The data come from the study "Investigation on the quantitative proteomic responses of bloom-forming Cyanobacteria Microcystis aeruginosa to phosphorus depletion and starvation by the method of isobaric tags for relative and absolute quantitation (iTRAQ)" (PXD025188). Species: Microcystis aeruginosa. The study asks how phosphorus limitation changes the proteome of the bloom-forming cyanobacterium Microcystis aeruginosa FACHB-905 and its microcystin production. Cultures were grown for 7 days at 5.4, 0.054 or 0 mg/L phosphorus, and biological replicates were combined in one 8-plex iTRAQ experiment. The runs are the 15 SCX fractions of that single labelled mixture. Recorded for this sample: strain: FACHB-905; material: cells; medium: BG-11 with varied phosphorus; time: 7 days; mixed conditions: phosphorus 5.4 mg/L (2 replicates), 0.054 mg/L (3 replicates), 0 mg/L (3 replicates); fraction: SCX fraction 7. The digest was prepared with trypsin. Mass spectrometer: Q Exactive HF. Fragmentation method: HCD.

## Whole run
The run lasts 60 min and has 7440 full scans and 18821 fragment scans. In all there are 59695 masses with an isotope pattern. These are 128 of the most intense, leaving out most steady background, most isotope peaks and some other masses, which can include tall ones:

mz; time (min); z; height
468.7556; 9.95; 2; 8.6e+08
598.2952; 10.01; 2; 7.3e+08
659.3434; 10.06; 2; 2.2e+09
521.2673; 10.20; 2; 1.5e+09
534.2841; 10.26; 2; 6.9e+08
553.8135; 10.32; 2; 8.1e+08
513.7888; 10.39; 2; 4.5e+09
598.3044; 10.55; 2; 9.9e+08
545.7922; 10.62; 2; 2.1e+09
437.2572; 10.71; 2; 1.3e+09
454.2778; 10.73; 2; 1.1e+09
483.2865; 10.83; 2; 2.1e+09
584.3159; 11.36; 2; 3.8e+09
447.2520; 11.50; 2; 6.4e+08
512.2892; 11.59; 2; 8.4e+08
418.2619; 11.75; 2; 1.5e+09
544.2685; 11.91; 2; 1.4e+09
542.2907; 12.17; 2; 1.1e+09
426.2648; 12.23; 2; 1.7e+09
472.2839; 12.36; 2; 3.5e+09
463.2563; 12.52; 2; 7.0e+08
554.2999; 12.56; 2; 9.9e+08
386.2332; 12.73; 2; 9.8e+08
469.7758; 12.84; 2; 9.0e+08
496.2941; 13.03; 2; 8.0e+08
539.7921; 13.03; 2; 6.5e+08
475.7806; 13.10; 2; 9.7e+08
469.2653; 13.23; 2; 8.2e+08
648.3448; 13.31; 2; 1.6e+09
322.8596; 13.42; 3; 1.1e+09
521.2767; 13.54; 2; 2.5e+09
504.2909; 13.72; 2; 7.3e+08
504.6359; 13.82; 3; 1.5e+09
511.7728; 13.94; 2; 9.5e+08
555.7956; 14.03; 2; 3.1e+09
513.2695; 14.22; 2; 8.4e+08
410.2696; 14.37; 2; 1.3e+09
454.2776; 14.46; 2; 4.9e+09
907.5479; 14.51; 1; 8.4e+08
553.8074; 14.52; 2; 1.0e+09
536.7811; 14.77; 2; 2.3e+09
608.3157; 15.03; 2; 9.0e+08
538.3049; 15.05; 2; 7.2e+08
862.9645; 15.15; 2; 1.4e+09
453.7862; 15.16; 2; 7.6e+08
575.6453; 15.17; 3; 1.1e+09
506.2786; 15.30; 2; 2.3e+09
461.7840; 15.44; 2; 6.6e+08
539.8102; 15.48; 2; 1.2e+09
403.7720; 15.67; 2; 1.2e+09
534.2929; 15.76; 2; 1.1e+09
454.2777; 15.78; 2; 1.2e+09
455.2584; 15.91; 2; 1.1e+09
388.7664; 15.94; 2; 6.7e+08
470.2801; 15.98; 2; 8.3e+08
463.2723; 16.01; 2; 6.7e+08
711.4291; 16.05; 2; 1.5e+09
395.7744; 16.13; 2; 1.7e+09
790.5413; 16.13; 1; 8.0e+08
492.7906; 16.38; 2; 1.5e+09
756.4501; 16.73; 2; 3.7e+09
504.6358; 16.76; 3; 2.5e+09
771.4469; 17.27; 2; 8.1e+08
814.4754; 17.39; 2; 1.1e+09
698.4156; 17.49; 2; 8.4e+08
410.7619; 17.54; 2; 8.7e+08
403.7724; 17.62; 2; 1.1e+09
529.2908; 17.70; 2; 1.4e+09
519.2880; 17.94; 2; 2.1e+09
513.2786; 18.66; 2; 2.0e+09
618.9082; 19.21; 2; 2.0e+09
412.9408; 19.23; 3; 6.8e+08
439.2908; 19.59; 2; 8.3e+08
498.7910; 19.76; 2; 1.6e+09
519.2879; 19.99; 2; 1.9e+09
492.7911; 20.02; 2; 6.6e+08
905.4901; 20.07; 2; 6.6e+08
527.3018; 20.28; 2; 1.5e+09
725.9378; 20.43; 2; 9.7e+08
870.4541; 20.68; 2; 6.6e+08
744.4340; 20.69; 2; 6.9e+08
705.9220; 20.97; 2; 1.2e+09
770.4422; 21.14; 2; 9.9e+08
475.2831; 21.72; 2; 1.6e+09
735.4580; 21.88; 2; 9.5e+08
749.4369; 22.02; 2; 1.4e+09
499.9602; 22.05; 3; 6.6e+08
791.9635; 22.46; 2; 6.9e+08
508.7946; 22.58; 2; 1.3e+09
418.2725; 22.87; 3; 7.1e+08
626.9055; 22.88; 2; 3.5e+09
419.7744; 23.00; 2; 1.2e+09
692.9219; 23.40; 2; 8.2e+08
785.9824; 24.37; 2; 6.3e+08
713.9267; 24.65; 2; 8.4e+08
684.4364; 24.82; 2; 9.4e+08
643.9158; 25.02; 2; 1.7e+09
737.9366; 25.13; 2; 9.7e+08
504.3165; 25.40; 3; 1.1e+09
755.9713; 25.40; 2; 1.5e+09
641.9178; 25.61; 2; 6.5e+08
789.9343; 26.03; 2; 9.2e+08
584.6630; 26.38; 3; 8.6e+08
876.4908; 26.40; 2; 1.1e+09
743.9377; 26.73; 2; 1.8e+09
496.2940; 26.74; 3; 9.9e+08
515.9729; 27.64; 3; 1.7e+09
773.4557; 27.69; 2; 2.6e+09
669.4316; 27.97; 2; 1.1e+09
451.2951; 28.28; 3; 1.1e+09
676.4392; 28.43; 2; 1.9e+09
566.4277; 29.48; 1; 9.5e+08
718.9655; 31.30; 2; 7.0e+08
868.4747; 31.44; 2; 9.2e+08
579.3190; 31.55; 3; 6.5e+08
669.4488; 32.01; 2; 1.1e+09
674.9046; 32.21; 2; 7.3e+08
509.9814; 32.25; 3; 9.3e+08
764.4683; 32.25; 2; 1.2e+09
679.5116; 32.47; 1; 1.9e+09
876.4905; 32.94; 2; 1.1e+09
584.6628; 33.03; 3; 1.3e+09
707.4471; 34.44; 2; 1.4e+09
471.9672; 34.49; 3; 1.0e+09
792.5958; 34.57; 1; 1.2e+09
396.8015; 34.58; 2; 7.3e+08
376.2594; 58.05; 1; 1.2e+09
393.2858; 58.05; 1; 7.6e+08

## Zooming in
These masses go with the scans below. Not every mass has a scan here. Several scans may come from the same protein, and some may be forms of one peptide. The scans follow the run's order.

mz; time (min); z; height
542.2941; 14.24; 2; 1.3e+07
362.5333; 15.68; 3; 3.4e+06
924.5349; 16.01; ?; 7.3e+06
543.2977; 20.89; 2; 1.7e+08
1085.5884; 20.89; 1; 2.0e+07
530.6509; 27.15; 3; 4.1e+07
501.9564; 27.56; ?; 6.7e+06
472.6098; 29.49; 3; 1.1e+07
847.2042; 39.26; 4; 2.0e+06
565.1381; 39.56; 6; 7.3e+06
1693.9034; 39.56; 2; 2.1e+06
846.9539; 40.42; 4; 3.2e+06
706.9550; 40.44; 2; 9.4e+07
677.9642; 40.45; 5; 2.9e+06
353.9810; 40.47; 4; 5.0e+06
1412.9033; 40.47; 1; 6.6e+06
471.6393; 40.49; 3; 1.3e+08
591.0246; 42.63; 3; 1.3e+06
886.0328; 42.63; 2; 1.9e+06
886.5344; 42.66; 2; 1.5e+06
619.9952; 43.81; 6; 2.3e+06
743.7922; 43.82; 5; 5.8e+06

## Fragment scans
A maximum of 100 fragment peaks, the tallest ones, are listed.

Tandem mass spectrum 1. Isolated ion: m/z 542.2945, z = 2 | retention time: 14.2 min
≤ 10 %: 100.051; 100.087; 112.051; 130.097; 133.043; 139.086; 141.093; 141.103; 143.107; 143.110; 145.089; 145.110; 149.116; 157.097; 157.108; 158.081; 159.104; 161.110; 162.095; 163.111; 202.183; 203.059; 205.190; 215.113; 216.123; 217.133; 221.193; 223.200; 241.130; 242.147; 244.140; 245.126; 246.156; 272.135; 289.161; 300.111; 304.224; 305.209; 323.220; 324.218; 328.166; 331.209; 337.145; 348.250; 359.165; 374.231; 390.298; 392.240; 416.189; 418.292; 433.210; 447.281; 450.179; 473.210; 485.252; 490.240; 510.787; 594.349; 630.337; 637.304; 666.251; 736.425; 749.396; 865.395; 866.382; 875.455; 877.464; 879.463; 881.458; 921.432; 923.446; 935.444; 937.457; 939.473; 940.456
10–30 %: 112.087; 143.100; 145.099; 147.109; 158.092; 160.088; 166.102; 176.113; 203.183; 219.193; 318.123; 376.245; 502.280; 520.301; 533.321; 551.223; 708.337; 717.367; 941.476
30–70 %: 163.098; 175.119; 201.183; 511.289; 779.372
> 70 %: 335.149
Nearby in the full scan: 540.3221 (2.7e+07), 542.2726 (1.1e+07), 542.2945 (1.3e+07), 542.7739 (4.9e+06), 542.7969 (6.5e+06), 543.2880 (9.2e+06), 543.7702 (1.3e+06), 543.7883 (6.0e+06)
Interpretation: (itraq8)-AAFGGSGGR, 99%
Ions assigned: y1 at 175.119, y3 at 289.161, y5 at 433.210, y6 at 490.240, y7 at 637.304, y8 at 708.337, b1 at 376.245, b2 at 447.281, b3 at 594.349, y1-H2O at 157.108, y1-NH3 at 158.092, y2-NH3 at 215.113, y3-NH3 at 272.135, y4-NH3 at 359.165, y5-NH3 at 416.189, y6-NH3 at 473.210, a1 at 348.250, immonium R-NH3 at 112.087, cleaved tag at 305.209

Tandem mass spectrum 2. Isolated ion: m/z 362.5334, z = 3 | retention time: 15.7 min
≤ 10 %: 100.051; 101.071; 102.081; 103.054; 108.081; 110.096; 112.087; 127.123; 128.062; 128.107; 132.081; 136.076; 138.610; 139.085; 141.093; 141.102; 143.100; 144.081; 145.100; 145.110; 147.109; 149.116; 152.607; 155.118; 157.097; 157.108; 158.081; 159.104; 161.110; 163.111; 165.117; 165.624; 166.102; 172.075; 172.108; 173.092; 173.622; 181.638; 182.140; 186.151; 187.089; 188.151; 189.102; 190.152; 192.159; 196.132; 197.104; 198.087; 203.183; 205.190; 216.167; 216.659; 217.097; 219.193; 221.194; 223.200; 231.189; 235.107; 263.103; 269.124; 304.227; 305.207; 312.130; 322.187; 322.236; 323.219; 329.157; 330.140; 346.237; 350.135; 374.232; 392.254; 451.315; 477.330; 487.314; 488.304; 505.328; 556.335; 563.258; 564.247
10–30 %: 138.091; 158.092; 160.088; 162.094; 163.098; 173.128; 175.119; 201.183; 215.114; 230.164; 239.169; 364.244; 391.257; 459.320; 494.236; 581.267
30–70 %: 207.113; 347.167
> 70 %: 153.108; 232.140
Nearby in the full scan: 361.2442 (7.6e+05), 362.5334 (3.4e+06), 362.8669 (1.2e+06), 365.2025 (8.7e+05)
Interpretation: (itraq8)-SISFDGR, 99%
Ions assigned: y1 at 175.119, y2 at 232.140, y3 at 347.167, y4 at 494.236, y5 at 581.267, b2 at 505.328, y1-H2O at 157.108, y1-NH3 at 158.092, y2-NH3 at 215.114, y3-H2O at 329.157, y3-NH3 at 330.140, y5-H2O at 563.258, b2-H2O at 487.314, a2 at 477.330, int SFD at 350.135, immonium R-NH3 at 112.087

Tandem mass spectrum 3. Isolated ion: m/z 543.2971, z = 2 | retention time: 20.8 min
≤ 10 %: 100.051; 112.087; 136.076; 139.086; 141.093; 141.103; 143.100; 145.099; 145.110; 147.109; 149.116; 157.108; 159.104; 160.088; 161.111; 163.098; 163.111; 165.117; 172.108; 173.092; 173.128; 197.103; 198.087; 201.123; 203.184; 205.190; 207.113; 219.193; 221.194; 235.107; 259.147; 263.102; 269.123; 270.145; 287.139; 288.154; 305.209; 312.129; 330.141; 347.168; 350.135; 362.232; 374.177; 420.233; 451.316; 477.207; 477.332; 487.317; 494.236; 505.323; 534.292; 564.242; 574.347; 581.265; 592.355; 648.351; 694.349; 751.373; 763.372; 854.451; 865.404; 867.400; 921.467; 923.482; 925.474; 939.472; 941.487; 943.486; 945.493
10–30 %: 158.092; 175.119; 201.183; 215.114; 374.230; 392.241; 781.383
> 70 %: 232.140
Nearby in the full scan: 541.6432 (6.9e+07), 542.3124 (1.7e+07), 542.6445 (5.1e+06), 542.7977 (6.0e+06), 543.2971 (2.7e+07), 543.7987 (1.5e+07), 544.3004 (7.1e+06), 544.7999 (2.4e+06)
The same neutral mass as scan 2, in a different charge state, but 5 min later. The peaks in common include that scan's b2, y1, y2, y3, y4 and y5.
Interpretation: (itraq8)-SISFDGR, 99%
Ions assigned: y1 at 175.119, y2 at 232.140, y3 at 347.168, y4 at 494.236, y5 at 581.265, y6 at 694.349, b1 at 392.241, b2 at 505.323, b3 at 592.355, b5 at 854.451, y1-H2O at 157.108, y1-NH3 at 158.092, y2-NH3 at 215.114, y3-NH3 at 330.141, y4-NH3 at 477.207, y5-NH3 at 564.242, b2-H2O at 487.317, b3-H2O at 574.347, a2 at 477.332, precursor-H2O++ at 534.292, int IS-CO at 173.128, int IS at 201.123, int SF-CO at 207.113, int SF at 235.107, int FD at 263.102, int SFD at 350.135, immonium R-NH3 at 112.087, cleaved tag at 305.209

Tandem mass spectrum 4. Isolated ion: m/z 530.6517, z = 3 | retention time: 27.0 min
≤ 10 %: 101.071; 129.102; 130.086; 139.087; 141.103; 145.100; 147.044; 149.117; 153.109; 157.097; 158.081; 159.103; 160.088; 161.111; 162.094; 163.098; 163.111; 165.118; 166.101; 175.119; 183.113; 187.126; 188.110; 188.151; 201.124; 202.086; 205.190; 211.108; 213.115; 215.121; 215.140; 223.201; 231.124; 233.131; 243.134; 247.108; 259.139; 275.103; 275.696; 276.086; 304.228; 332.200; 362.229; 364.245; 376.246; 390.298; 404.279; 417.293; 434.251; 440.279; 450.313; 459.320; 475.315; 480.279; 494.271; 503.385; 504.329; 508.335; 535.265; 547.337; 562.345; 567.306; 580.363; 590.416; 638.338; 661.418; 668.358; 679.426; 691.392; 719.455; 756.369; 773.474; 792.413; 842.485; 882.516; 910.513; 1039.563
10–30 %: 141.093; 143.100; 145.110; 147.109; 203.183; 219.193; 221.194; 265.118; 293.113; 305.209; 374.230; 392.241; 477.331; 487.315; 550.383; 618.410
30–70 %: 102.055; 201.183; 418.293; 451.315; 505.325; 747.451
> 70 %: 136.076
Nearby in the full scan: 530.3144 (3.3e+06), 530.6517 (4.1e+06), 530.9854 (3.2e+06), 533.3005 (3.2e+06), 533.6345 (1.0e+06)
Interpretation: (itraq8)-SLIEYEVK(itraq8) via the M+1 peak, 99%
Ions assigned: y1 at 451.315, y2 at 550.383, y2++ at 275.696, y3 at 679.426, y4 at 842.485, b1 at 392.241, b2 at 505.325, b3 at 618.410, b4 at 747.451, b5 at 910.513, b6 at 1039.563, y3-H2O at 661.418, b2-H2O at 487.315, a1 at 364.245, a2 at 477.331, a3 at 590.416, a4 at 719.455, a5 at 882.516, immonium E at 102.055, immonium Y at 136.076, cleaved tag at 305.209

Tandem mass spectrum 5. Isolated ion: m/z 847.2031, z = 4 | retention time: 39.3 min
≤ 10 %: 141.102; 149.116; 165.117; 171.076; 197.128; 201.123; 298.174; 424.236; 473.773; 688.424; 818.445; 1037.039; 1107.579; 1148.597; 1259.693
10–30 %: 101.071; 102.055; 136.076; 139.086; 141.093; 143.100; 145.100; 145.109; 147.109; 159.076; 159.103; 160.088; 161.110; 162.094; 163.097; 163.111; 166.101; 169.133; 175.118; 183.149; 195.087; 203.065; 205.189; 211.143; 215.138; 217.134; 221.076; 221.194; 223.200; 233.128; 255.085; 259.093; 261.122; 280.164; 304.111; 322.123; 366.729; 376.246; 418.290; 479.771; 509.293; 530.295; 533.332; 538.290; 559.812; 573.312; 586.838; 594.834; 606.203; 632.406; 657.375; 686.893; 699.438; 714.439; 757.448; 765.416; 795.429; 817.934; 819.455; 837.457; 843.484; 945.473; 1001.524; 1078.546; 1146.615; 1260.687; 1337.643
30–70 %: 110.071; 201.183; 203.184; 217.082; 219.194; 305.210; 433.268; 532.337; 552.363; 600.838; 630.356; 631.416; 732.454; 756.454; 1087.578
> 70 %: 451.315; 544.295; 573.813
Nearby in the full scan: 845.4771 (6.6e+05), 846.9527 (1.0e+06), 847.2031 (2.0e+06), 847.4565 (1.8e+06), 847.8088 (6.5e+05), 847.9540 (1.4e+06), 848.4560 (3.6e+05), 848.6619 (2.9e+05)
Interpretation: (itraq8)-QVVTPYN(deam)DDPFIGHLATPISASGFTK(itraq8) via the M+1 peak, 90%
Ions assigned: y1 at 451.315, y2 at 552.363, y3 at 699.438, y4 at 756.454, y5 at 843.484, b1 at 433.268, b2 at 532.337, b3 at 631.416, b4 at 732.454, b7 at 1107.579, b9 at 1337.643, b15++ at 1001.524, b16++ at 1037.039, b17++ at 1087.578, y14-NH3++ at 837.457, b4-H2O at 714.439, b17-H2O++ at 1078.546, int VTP-H2O at 280.164, int VTP at 298.174, int PYN(deam)DD at 606.203, immonium Q at 101.071, immonium H at 110.071, immonium Y at 136.076, cleaved tag at 305.210

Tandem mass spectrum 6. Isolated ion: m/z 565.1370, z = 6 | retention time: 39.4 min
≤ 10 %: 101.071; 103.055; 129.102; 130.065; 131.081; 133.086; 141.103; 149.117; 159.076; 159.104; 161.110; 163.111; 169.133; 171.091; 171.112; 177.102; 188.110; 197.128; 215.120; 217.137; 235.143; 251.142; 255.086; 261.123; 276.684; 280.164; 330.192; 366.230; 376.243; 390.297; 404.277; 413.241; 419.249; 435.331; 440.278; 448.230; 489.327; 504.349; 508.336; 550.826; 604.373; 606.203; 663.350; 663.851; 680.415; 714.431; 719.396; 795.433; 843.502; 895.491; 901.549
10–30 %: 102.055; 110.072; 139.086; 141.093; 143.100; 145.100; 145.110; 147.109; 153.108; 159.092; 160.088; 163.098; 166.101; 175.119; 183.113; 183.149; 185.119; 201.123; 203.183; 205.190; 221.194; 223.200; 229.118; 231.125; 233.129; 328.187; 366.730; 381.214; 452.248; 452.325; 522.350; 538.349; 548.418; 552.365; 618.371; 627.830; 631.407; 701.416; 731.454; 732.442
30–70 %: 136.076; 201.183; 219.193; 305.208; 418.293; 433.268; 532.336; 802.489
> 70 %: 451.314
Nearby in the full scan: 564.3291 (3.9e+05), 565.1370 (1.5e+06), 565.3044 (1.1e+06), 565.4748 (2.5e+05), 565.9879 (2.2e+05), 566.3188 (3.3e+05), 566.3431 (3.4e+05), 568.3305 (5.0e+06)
Interpretation: (itraq8)-QVVTPYN(deam)DDPFIGHLATPISASGFTK(itraq8) via the M+1 peak, 45%; alternatively (itraq8)-QVVTPYNDDPFIGHLATPISASGFTK(itraq8) via the M+2 peak, 25%
Ions assigned (first sequence): y1 at 451.314, y2 at 552.365, y2++ at 276.684, y5 at 843.502, b1 at 433.268, b2 at 532.336, b3 at 631.407, b4 at 732.442, y5-H2O++ at 413.241, b4-H2O at 714.431, a2 at 504.349, int PYN(deam)DD at 606.203, immonium Q at 101.071, immonium H at 110.072, immonium Y at 136.076, cleaved tag at 305.208

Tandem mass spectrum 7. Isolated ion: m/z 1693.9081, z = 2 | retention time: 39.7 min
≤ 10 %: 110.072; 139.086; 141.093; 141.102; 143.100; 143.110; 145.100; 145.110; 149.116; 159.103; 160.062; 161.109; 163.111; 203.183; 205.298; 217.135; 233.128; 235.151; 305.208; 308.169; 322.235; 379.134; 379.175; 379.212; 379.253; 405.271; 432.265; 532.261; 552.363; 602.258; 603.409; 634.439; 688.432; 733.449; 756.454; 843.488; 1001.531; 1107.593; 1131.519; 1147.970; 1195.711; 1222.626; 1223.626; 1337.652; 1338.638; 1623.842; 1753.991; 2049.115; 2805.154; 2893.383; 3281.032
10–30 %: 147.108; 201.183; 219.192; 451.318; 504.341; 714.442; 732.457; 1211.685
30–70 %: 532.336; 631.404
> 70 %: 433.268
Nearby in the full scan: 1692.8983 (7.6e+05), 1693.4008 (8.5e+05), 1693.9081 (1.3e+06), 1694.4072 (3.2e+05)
Interpretation: (itraq8)-QVVTPYN(deam)DDPFIGHLATPISASGFTK(itraq8) via the M+2 peak, 90%
Ions assigned: y1 at 451.318, y2 at 552.363, y4 at 756.454, y5 at 843.488, y9 at 1211.685, b1 at 433.268, b2 at 532.336, b3 at 631.404, b4 at 732.457, b7 at 1107.593, b8 at 1222.626, b9 at 1337.652, b15++ at 1001.531, b4-H2O at 714.442, a1 at 405.271, a2 at 504.341, a3 at 603.409, int IGH at 308.169, immonium H at 110.072, b8 isotope at 1223.626

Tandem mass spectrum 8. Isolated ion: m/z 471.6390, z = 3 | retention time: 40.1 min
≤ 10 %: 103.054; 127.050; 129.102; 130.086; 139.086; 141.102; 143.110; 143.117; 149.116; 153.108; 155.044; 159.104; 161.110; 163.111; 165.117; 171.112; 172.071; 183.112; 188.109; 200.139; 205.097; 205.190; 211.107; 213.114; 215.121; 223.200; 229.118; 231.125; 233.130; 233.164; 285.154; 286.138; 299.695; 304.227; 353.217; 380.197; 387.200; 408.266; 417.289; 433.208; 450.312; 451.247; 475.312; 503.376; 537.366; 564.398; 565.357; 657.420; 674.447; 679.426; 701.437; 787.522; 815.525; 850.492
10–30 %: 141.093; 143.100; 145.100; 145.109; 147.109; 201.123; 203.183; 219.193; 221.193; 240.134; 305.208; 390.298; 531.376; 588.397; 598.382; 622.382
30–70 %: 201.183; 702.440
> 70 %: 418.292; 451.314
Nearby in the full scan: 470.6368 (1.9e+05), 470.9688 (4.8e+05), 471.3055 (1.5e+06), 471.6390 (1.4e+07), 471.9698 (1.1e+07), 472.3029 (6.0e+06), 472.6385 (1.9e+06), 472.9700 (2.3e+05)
Interpretation: (itraq8)-LIGNLFK(itraq8), 98%
Ions assigned: y1 at 451.314, y2 at 598.382, y2++ at 299.695, b1 at 418.292, b2 at 531.376, b3 at 588.397, b4 at 702.440, b5 at 815.525, a1 at 390.298, a4 at 674.447, int IGN at 285.154, cleaved tag at 305.208

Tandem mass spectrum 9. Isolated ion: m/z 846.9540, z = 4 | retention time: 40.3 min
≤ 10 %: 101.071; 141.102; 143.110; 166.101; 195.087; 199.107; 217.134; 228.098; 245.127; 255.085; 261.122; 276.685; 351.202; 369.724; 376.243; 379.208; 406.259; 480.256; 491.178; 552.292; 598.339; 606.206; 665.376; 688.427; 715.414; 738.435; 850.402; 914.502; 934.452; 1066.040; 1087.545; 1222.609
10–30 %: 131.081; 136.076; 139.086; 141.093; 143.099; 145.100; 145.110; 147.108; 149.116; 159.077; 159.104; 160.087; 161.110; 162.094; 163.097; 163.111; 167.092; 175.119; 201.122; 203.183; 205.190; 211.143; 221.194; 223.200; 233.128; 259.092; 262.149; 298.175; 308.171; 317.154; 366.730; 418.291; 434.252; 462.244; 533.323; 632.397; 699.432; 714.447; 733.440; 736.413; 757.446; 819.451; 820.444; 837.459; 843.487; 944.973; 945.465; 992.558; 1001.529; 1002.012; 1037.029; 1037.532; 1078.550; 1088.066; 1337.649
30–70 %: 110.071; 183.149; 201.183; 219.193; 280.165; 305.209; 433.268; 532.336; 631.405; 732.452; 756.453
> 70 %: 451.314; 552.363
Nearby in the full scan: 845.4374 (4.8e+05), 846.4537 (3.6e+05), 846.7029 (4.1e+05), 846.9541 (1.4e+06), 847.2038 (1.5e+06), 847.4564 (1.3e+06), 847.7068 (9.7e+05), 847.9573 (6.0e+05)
Interpretation: (itraq8)-QVVTPYN(deam)DDPFIGHLATPISASGFTK(itraq8), 95%
Ions assigned: y1 at 451.314, y2 at 552.363, y2++ at 276.685, y3 at 699.432, y4 at 756.453, y5 at 843.487, b1 at 433.268, b2 at 532.336, b3 at 631.405, b4 at 732.452, b6 at 992.558, b8 at 1222.609, b9 at 1337.649, b14++ at 944.973, b16++ at 1037.029, b17++ at 1087.545, y4-H2O at 738.435, y4-H2O++ at 369.724, y14-NH3++ at 837.459, b4-H2O at 714.447, b4-NH3 at 715.414, b17-H2O++ at 1078.550, int VTP-H2O at 280.165, int VTP at 298.175, int IGH at 308.171, int GHLA at 379.208, int PYN(deam)D at 491.178, int PFIGH at 552.292, int PFIGHL at 665.376, immonium Q at 101.071, immonium H at 110.071, immonium Y at 136.076, cleaved tag at 305.209, b16++ isotope at 1037.532

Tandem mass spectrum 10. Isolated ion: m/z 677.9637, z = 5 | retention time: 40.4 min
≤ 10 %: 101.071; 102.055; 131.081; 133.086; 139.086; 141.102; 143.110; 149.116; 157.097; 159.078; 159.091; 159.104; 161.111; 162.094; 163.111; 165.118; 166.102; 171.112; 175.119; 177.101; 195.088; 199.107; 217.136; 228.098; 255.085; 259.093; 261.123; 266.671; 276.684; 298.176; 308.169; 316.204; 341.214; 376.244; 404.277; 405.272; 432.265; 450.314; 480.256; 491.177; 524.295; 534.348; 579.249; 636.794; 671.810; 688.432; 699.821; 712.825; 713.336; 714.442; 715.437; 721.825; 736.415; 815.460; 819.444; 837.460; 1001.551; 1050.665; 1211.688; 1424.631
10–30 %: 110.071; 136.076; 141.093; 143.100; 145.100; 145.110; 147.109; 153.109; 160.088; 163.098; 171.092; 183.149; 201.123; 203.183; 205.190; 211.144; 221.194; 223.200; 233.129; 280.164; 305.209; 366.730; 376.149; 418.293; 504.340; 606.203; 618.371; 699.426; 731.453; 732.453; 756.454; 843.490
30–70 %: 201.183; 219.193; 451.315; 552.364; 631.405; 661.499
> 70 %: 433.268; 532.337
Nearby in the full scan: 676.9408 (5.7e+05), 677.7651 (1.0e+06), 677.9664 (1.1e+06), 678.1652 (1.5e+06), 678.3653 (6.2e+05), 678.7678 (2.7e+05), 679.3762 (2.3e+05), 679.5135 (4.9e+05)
Interpretation: (itraq8)-QVVTPYN(deam)DDPFIGHLATPISASGFTK(itraq8) via the M+1 peak, 50%; alternatively (itraq8)-QVVTPYNDDPFIGHLATPISASGFTK(itraq8) via the M+2 peak, 40%
Ions assigned (first sequence): y1 at 451.315, y2 at 552.364, y2++ at 276.684, y3 at 699.426, y4 at 756.454, y5 at 843.490, y7 at 1001.551, y9 at 1211.688, b1 at 433.268, b2 at 532.337, b3 at 631.405, b4 at 732.453, y2-H2O at 534.348, y3-H2O++ at 341.214, y14-NH3++ at 837.460, b4-H2O at 714.442, a1 at 405.272, a2 at 504.340, int VTP-H2O at 280.164, int VTP at 298.176, int IGH at 308.169, int PYN(deam) at 376.149, int PYN(deam)D at 491.177, int PYN(deam)DD at 606.203, immonium Q at 101.071, immonium H at 110.071, immonium Y at 136.076, cleaved tag at 305.209

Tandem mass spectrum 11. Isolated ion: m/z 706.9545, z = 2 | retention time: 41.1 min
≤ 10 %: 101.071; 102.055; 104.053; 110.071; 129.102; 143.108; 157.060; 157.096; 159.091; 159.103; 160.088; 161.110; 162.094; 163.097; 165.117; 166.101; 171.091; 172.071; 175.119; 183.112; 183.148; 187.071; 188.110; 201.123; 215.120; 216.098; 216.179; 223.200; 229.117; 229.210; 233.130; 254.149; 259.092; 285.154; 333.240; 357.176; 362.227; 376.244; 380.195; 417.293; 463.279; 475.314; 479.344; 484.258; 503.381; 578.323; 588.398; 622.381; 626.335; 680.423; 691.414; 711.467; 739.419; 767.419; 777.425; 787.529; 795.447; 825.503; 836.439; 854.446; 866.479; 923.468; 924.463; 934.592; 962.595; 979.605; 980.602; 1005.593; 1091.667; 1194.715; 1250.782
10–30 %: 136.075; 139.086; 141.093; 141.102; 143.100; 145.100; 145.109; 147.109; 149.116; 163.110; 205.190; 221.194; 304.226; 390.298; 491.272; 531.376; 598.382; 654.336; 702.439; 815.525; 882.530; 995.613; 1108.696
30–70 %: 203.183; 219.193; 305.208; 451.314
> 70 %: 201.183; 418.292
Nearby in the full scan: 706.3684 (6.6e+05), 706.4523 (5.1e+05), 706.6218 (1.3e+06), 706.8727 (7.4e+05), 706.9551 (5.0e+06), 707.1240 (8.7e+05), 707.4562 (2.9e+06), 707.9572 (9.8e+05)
The same neutral mass as scan 8, at another charge. Shared peaks include scan 8's b1, b2, b3, b4, b5, y1 and y2.
Interpretation: (itraq8)-LIGNLFK(itraq8), 99%
Ions assigned: y1 at 451.314, y2 at 598.382, y3 at 711.467, y4 at 825.503, y5 at 882.530, y6 at 995.613, b1 at 418.292, b2 at 531.376, b3 at 588.398, b4 at 702.439, b5 at 815.525, b6 at 962.595, a1 at 390.298, a2 at 503.381, a5 at 787.529, a6 at 934.592, int IGN at 285.154, cleaved tag at 305.208

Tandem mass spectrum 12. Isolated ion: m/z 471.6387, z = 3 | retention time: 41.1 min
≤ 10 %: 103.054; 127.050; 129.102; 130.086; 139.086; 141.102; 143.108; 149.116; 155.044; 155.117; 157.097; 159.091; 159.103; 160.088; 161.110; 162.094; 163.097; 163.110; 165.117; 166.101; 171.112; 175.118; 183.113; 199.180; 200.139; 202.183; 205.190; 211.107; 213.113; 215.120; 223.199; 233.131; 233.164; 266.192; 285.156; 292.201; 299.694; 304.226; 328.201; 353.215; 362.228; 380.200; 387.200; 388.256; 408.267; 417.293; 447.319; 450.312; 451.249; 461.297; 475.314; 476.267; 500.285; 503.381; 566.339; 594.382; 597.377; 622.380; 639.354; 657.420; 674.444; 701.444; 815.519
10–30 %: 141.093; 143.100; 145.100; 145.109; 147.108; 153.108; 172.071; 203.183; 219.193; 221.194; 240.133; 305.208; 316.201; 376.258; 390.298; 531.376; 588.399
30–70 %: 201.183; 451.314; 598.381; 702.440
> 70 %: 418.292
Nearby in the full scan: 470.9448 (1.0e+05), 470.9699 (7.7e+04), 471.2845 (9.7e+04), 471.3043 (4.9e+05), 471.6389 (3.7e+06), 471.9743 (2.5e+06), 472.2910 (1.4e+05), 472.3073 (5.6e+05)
Same neutral mass as scan 11, at another charge and at about the same time. The peaks in common include that scan's b1, b2, b3, b4, b5, y1 and y2.
Interpretation: (itraq8)-LIGNLFK(itraq8), 98%
Ions assigned: y1 at 451.314, y2 at 598.381, y2++ at 299.694, b1 at 418.292, b2 at 531.376, b3 at 588.399, b4 at 702.440, b5 at 815.519, a1 at 390.298, a2 at 503.381, a4 at 674.444, cleaved tag at 305.208

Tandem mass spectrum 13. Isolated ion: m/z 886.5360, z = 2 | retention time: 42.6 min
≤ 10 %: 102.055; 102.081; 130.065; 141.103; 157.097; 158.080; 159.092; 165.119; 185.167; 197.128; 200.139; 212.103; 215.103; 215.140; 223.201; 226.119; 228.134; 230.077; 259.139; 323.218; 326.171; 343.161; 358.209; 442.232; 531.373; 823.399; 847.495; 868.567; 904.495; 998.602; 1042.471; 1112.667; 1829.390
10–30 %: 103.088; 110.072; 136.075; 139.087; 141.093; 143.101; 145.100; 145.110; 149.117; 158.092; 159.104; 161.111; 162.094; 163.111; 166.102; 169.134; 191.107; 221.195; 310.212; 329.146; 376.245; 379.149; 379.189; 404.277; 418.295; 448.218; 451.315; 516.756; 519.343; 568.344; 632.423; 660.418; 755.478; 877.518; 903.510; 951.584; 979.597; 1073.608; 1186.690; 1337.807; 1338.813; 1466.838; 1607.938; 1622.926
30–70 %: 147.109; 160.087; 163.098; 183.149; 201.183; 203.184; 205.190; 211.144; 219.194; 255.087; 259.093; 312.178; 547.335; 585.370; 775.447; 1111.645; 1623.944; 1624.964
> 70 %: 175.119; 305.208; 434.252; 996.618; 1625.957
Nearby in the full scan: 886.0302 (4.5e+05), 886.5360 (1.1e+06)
Interpretation: (itraq8)-ELIDQLGIPLVTR via the M+1 peak, 99%
Ions assigned: y1 at 175.119, y5 at 585.370, y7 at 755.478, y8 at 868.567, y9 at 996.618, y10 at 1111.645, y12 at 1337.807, b1 at 434.252, b2 at 547.335, b3 at 660.418, b4 at 775.447, b5 at 903.510, b7 at 1073.608, b8 at 1186.690, y1-NH3 at 158.092, y2-NH3 at 259.139, y3-NH3 at 358.209, y5-NH3 at 568.344, y9-NH3 at 979.597, a2 at 519.343, a3 at 632.423, precursor-NH3++ at 877.518, int PLV at 310.212, immonium E at 102.055, y12 isotope at 1338.813

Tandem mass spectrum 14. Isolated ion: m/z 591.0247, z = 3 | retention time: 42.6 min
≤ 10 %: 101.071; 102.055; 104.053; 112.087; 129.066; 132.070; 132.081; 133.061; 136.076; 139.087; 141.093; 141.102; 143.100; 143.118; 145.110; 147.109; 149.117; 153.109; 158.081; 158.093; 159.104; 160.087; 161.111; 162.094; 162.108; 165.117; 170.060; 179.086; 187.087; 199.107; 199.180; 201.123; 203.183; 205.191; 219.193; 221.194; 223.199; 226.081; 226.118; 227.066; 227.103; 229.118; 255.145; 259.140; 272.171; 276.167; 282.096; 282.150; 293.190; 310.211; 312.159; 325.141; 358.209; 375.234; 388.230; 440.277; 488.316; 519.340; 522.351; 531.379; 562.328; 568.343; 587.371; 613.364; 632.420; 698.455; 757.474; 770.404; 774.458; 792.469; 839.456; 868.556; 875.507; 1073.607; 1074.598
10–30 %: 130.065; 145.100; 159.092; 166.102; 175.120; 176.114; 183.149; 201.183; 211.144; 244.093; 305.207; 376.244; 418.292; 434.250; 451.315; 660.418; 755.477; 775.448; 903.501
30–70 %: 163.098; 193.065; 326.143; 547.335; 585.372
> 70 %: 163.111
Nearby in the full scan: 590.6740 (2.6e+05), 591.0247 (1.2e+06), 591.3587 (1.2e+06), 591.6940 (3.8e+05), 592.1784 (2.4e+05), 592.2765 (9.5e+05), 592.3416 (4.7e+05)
Interpretation: (itraq8)-ELIDQLGIPLVTR, 99%
Ions assigned: y1 at 175.120, y2 at 276.167, y3 at 375.234, y4 at 488.316, y5 at 585.372, y5++ at 293.190, y6 at 698.455, y7 at 755.477, y8 at 868.556, b1 at 434.250, b2 at 547.335, b3 at 660.418, b4 at 775.448, b5 at 903.501, b7 at 1073.607, y1-NH3 at 158.093, y2-NH3 at 259.140, y3-NH3 at 358.209, y5-NH3 at 568.343, a2 at 519.340, a3 at 632.420, a5 at 875.507, int PLV at 310.211, immonium Q at 101.071, immonium E at 102.055, immonium R-NH3 at 112.087

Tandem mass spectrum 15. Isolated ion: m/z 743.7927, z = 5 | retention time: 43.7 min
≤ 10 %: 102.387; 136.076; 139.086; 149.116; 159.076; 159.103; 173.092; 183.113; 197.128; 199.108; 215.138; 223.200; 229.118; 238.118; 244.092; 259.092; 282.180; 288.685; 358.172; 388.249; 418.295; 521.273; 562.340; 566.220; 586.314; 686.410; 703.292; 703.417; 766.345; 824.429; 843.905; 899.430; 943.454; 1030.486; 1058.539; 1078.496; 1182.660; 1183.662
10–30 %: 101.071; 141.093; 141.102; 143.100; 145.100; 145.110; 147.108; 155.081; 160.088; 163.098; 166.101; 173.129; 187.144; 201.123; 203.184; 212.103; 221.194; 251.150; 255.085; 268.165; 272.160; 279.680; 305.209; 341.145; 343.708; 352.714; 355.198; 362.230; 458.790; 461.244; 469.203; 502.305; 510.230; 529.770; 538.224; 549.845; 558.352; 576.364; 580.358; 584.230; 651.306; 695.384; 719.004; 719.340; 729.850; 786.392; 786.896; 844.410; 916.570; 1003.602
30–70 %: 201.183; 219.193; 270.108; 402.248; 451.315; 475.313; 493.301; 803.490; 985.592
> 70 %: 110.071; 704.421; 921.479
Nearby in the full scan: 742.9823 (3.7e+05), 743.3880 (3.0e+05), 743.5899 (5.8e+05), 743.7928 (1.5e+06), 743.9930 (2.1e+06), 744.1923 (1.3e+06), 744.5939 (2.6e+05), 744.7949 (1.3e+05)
Interpretation: (itraq8)-GLTQVLSIATLGTPGDAQDLGDDLHPEDEK(itraq8) via the M+1 peak, 98%
Ions assigned: y1 at 451.315, y2 at 580.358, y3 at 695.384, y4 at 824.429, y5 at 921.479, y5++ at 461.244, y6 at 1058.539, y6++ at 529.770, y7++ at 586.314, y10++ at 729.850, y11++ at 786.392, y12++ at 843.905, y14++ at 943.454, y17+++ at 719.004, b1 at 362.230, b2 at 475.313, b3 at 576.364, b4 at 704.421, b5 at 803.490, b6 at 916.570, b7 at 1003.602, y13-NH3++ at 899.430, b3-H2O at 558.352, b4-H2O at 686.410, b7-H2O at 985.592, int PG at 155.081, int GT at 159.076, int AT at 173.092, int LS-CO at 173.129, int LS-H2O at 183.113, int LT-CO at 187.144, int LT-H2O at 197.128, int TP at 199.108, int LS at 201.123, int LT at 215.138, int DL at 229.118, int QD at 244.092, int LH at 251.150, int PGD at 270.108, int SIA at 272.160, int PGDA at 341.145, int PGDAQ at 469.203, int PGDAQD at 584.230, immonium Q at 101.071, immonium H at 110.071, cleaved tag at 305.209, y17+++ isotope at 719.340, y11++ isotope at 786.896, y12++ isotope at 844.410

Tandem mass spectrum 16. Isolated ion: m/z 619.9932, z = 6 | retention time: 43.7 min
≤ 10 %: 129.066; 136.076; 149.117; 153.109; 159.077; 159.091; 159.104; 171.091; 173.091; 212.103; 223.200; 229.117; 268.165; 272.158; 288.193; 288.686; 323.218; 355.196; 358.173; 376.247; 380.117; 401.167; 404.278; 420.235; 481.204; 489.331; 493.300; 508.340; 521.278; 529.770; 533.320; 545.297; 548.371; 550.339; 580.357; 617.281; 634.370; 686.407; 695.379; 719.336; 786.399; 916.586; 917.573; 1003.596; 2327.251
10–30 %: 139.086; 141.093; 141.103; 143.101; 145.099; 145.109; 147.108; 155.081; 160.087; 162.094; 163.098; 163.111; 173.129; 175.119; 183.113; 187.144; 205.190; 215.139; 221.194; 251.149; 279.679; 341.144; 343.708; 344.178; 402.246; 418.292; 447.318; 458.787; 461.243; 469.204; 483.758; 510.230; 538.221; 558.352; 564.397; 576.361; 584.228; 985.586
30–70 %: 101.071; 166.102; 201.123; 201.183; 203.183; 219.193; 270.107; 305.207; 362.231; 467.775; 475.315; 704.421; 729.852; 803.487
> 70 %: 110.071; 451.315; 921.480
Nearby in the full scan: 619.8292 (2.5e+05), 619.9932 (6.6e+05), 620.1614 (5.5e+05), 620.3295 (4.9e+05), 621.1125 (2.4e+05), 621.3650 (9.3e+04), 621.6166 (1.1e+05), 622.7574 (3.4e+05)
Interpretation: (itraq8)-GLTQVLSIATLGTPGDAQDLGDDLHPEDEK(itraq8) via the M+1 peak, 85%
Ions assigned: y1 at 451.315, y2 at 580.357, y3 at 695.379, y5 at 921.480, y5++ at 461.243, y6++ at 529.770, y10++ at 729.852, y11++ at 786.399, b1 at 362.231, b2 at 475.315, b3 at 576.361, b4 at 704.421, b5 at 803.487, b7 at 1003.596, b3-H2O at 558.352, b4-H2O at 686.407, b7-H2O at 985.586, a2 at 447.318, a3 at 548.371, int PGD at 270.107, int SIA at 272.158, int PGDA at 341.144, int DLGD at 401.167, int PGDAQ at 469.204, int DDLH at 481.204, int PGDAQD at 584.228, immonium Q at 101.071, immonium H at 110.071

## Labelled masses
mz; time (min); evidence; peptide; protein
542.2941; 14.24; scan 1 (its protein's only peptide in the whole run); (itraq8)-AAFGGSGGR; KRT2 of Homo sapiens (or a close relative), a contaminant (rests on one peptide)
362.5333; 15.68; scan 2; (itraq8)-SISFDGR; pnp
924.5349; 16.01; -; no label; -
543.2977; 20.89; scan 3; (itraq8)-SISFDGR; pnp
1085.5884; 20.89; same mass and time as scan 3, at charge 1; (itraq8)-SISFDGR; pnp
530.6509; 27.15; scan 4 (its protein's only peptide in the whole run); (itraq8)-SLIEYEVK(itraq8) via the M+1 peak; Peptidase (B0JM64) (rests on one peptide)
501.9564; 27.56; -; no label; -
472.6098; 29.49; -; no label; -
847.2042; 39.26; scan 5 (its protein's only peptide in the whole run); (itraq8)-QVVTPYN(deam)DDPFIGHLATPISASGFTK(itraq8) via the M+1 peak; psaL (rests on one peptide)
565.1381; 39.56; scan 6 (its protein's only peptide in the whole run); (itraq8)-QVVTPYN(deam)DDPFIGHLATPISASGFTK(itraq8) via the M+1 peak (only a guess); psaL, if the peptide is right (rests on one peptide)
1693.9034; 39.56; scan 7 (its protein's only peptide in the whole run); (itraq8)-QVVTPYN(deam)DDPFIGHLATPISASGFTK(itraq8) via the M+2 peak; psaL (rests on one peptide)
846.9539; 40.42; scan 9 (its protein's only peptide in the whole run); (itraq8)-QVVTPYN(deam)DDPFIGHLATPISASGFTK(itraq8); psaL (rests on one peptide)
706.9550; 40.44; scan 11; (itraq8)-LIGNLFK(itraq8); pnp
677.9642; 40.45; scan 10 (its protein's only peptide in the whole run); (itraq8)-QVVTPYN(deam)DDPFIGHLATPISASGFTK(itraq8) via the M+1 peak (uncertain); psaL (rests on one peptide)
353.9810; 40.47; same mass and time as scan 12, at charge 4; (itraq8)-LIGNLFK(itraq8); pnp
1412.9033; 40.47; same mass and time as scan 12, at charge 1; (itraq8)-LIGNLFK(itraq8); pnp
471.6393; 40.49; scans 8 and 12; (itraq8)-LIGNLFK(itraq8); pnp
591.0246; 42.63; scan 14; (itraq8)-ELIDQLGIPLVTR; pnp
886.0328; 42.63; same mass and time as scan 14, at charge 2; (itraq8)-ELIDQLGIPLVTR; pnp
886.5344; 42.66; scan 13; (itraq8)-ELIDQLGIPLVTR via the M+1 peak; pnp
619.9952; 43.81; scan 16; (itraq8)-GLTQVLSIATLGTPGDAQDLGDDLHPEDEK(itraq8) via the M+1 peak; pnp
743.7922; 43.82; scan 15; (itraq8)-GLTQVLSIATLGTPGDAQDLGDDLHPEDEK(itraq8) via the M+1 peak; pnp

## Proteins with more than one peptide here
- Scans 2, 3, 8, 11, 12, 13, 14, 15 and 16: 4 peptides of Polyribonucleotide nucleotidyltransferase (pnp, B0JYC3). These scans cover residues 7-13, 219-231, 300-306 and 355-384 of its 717 residues.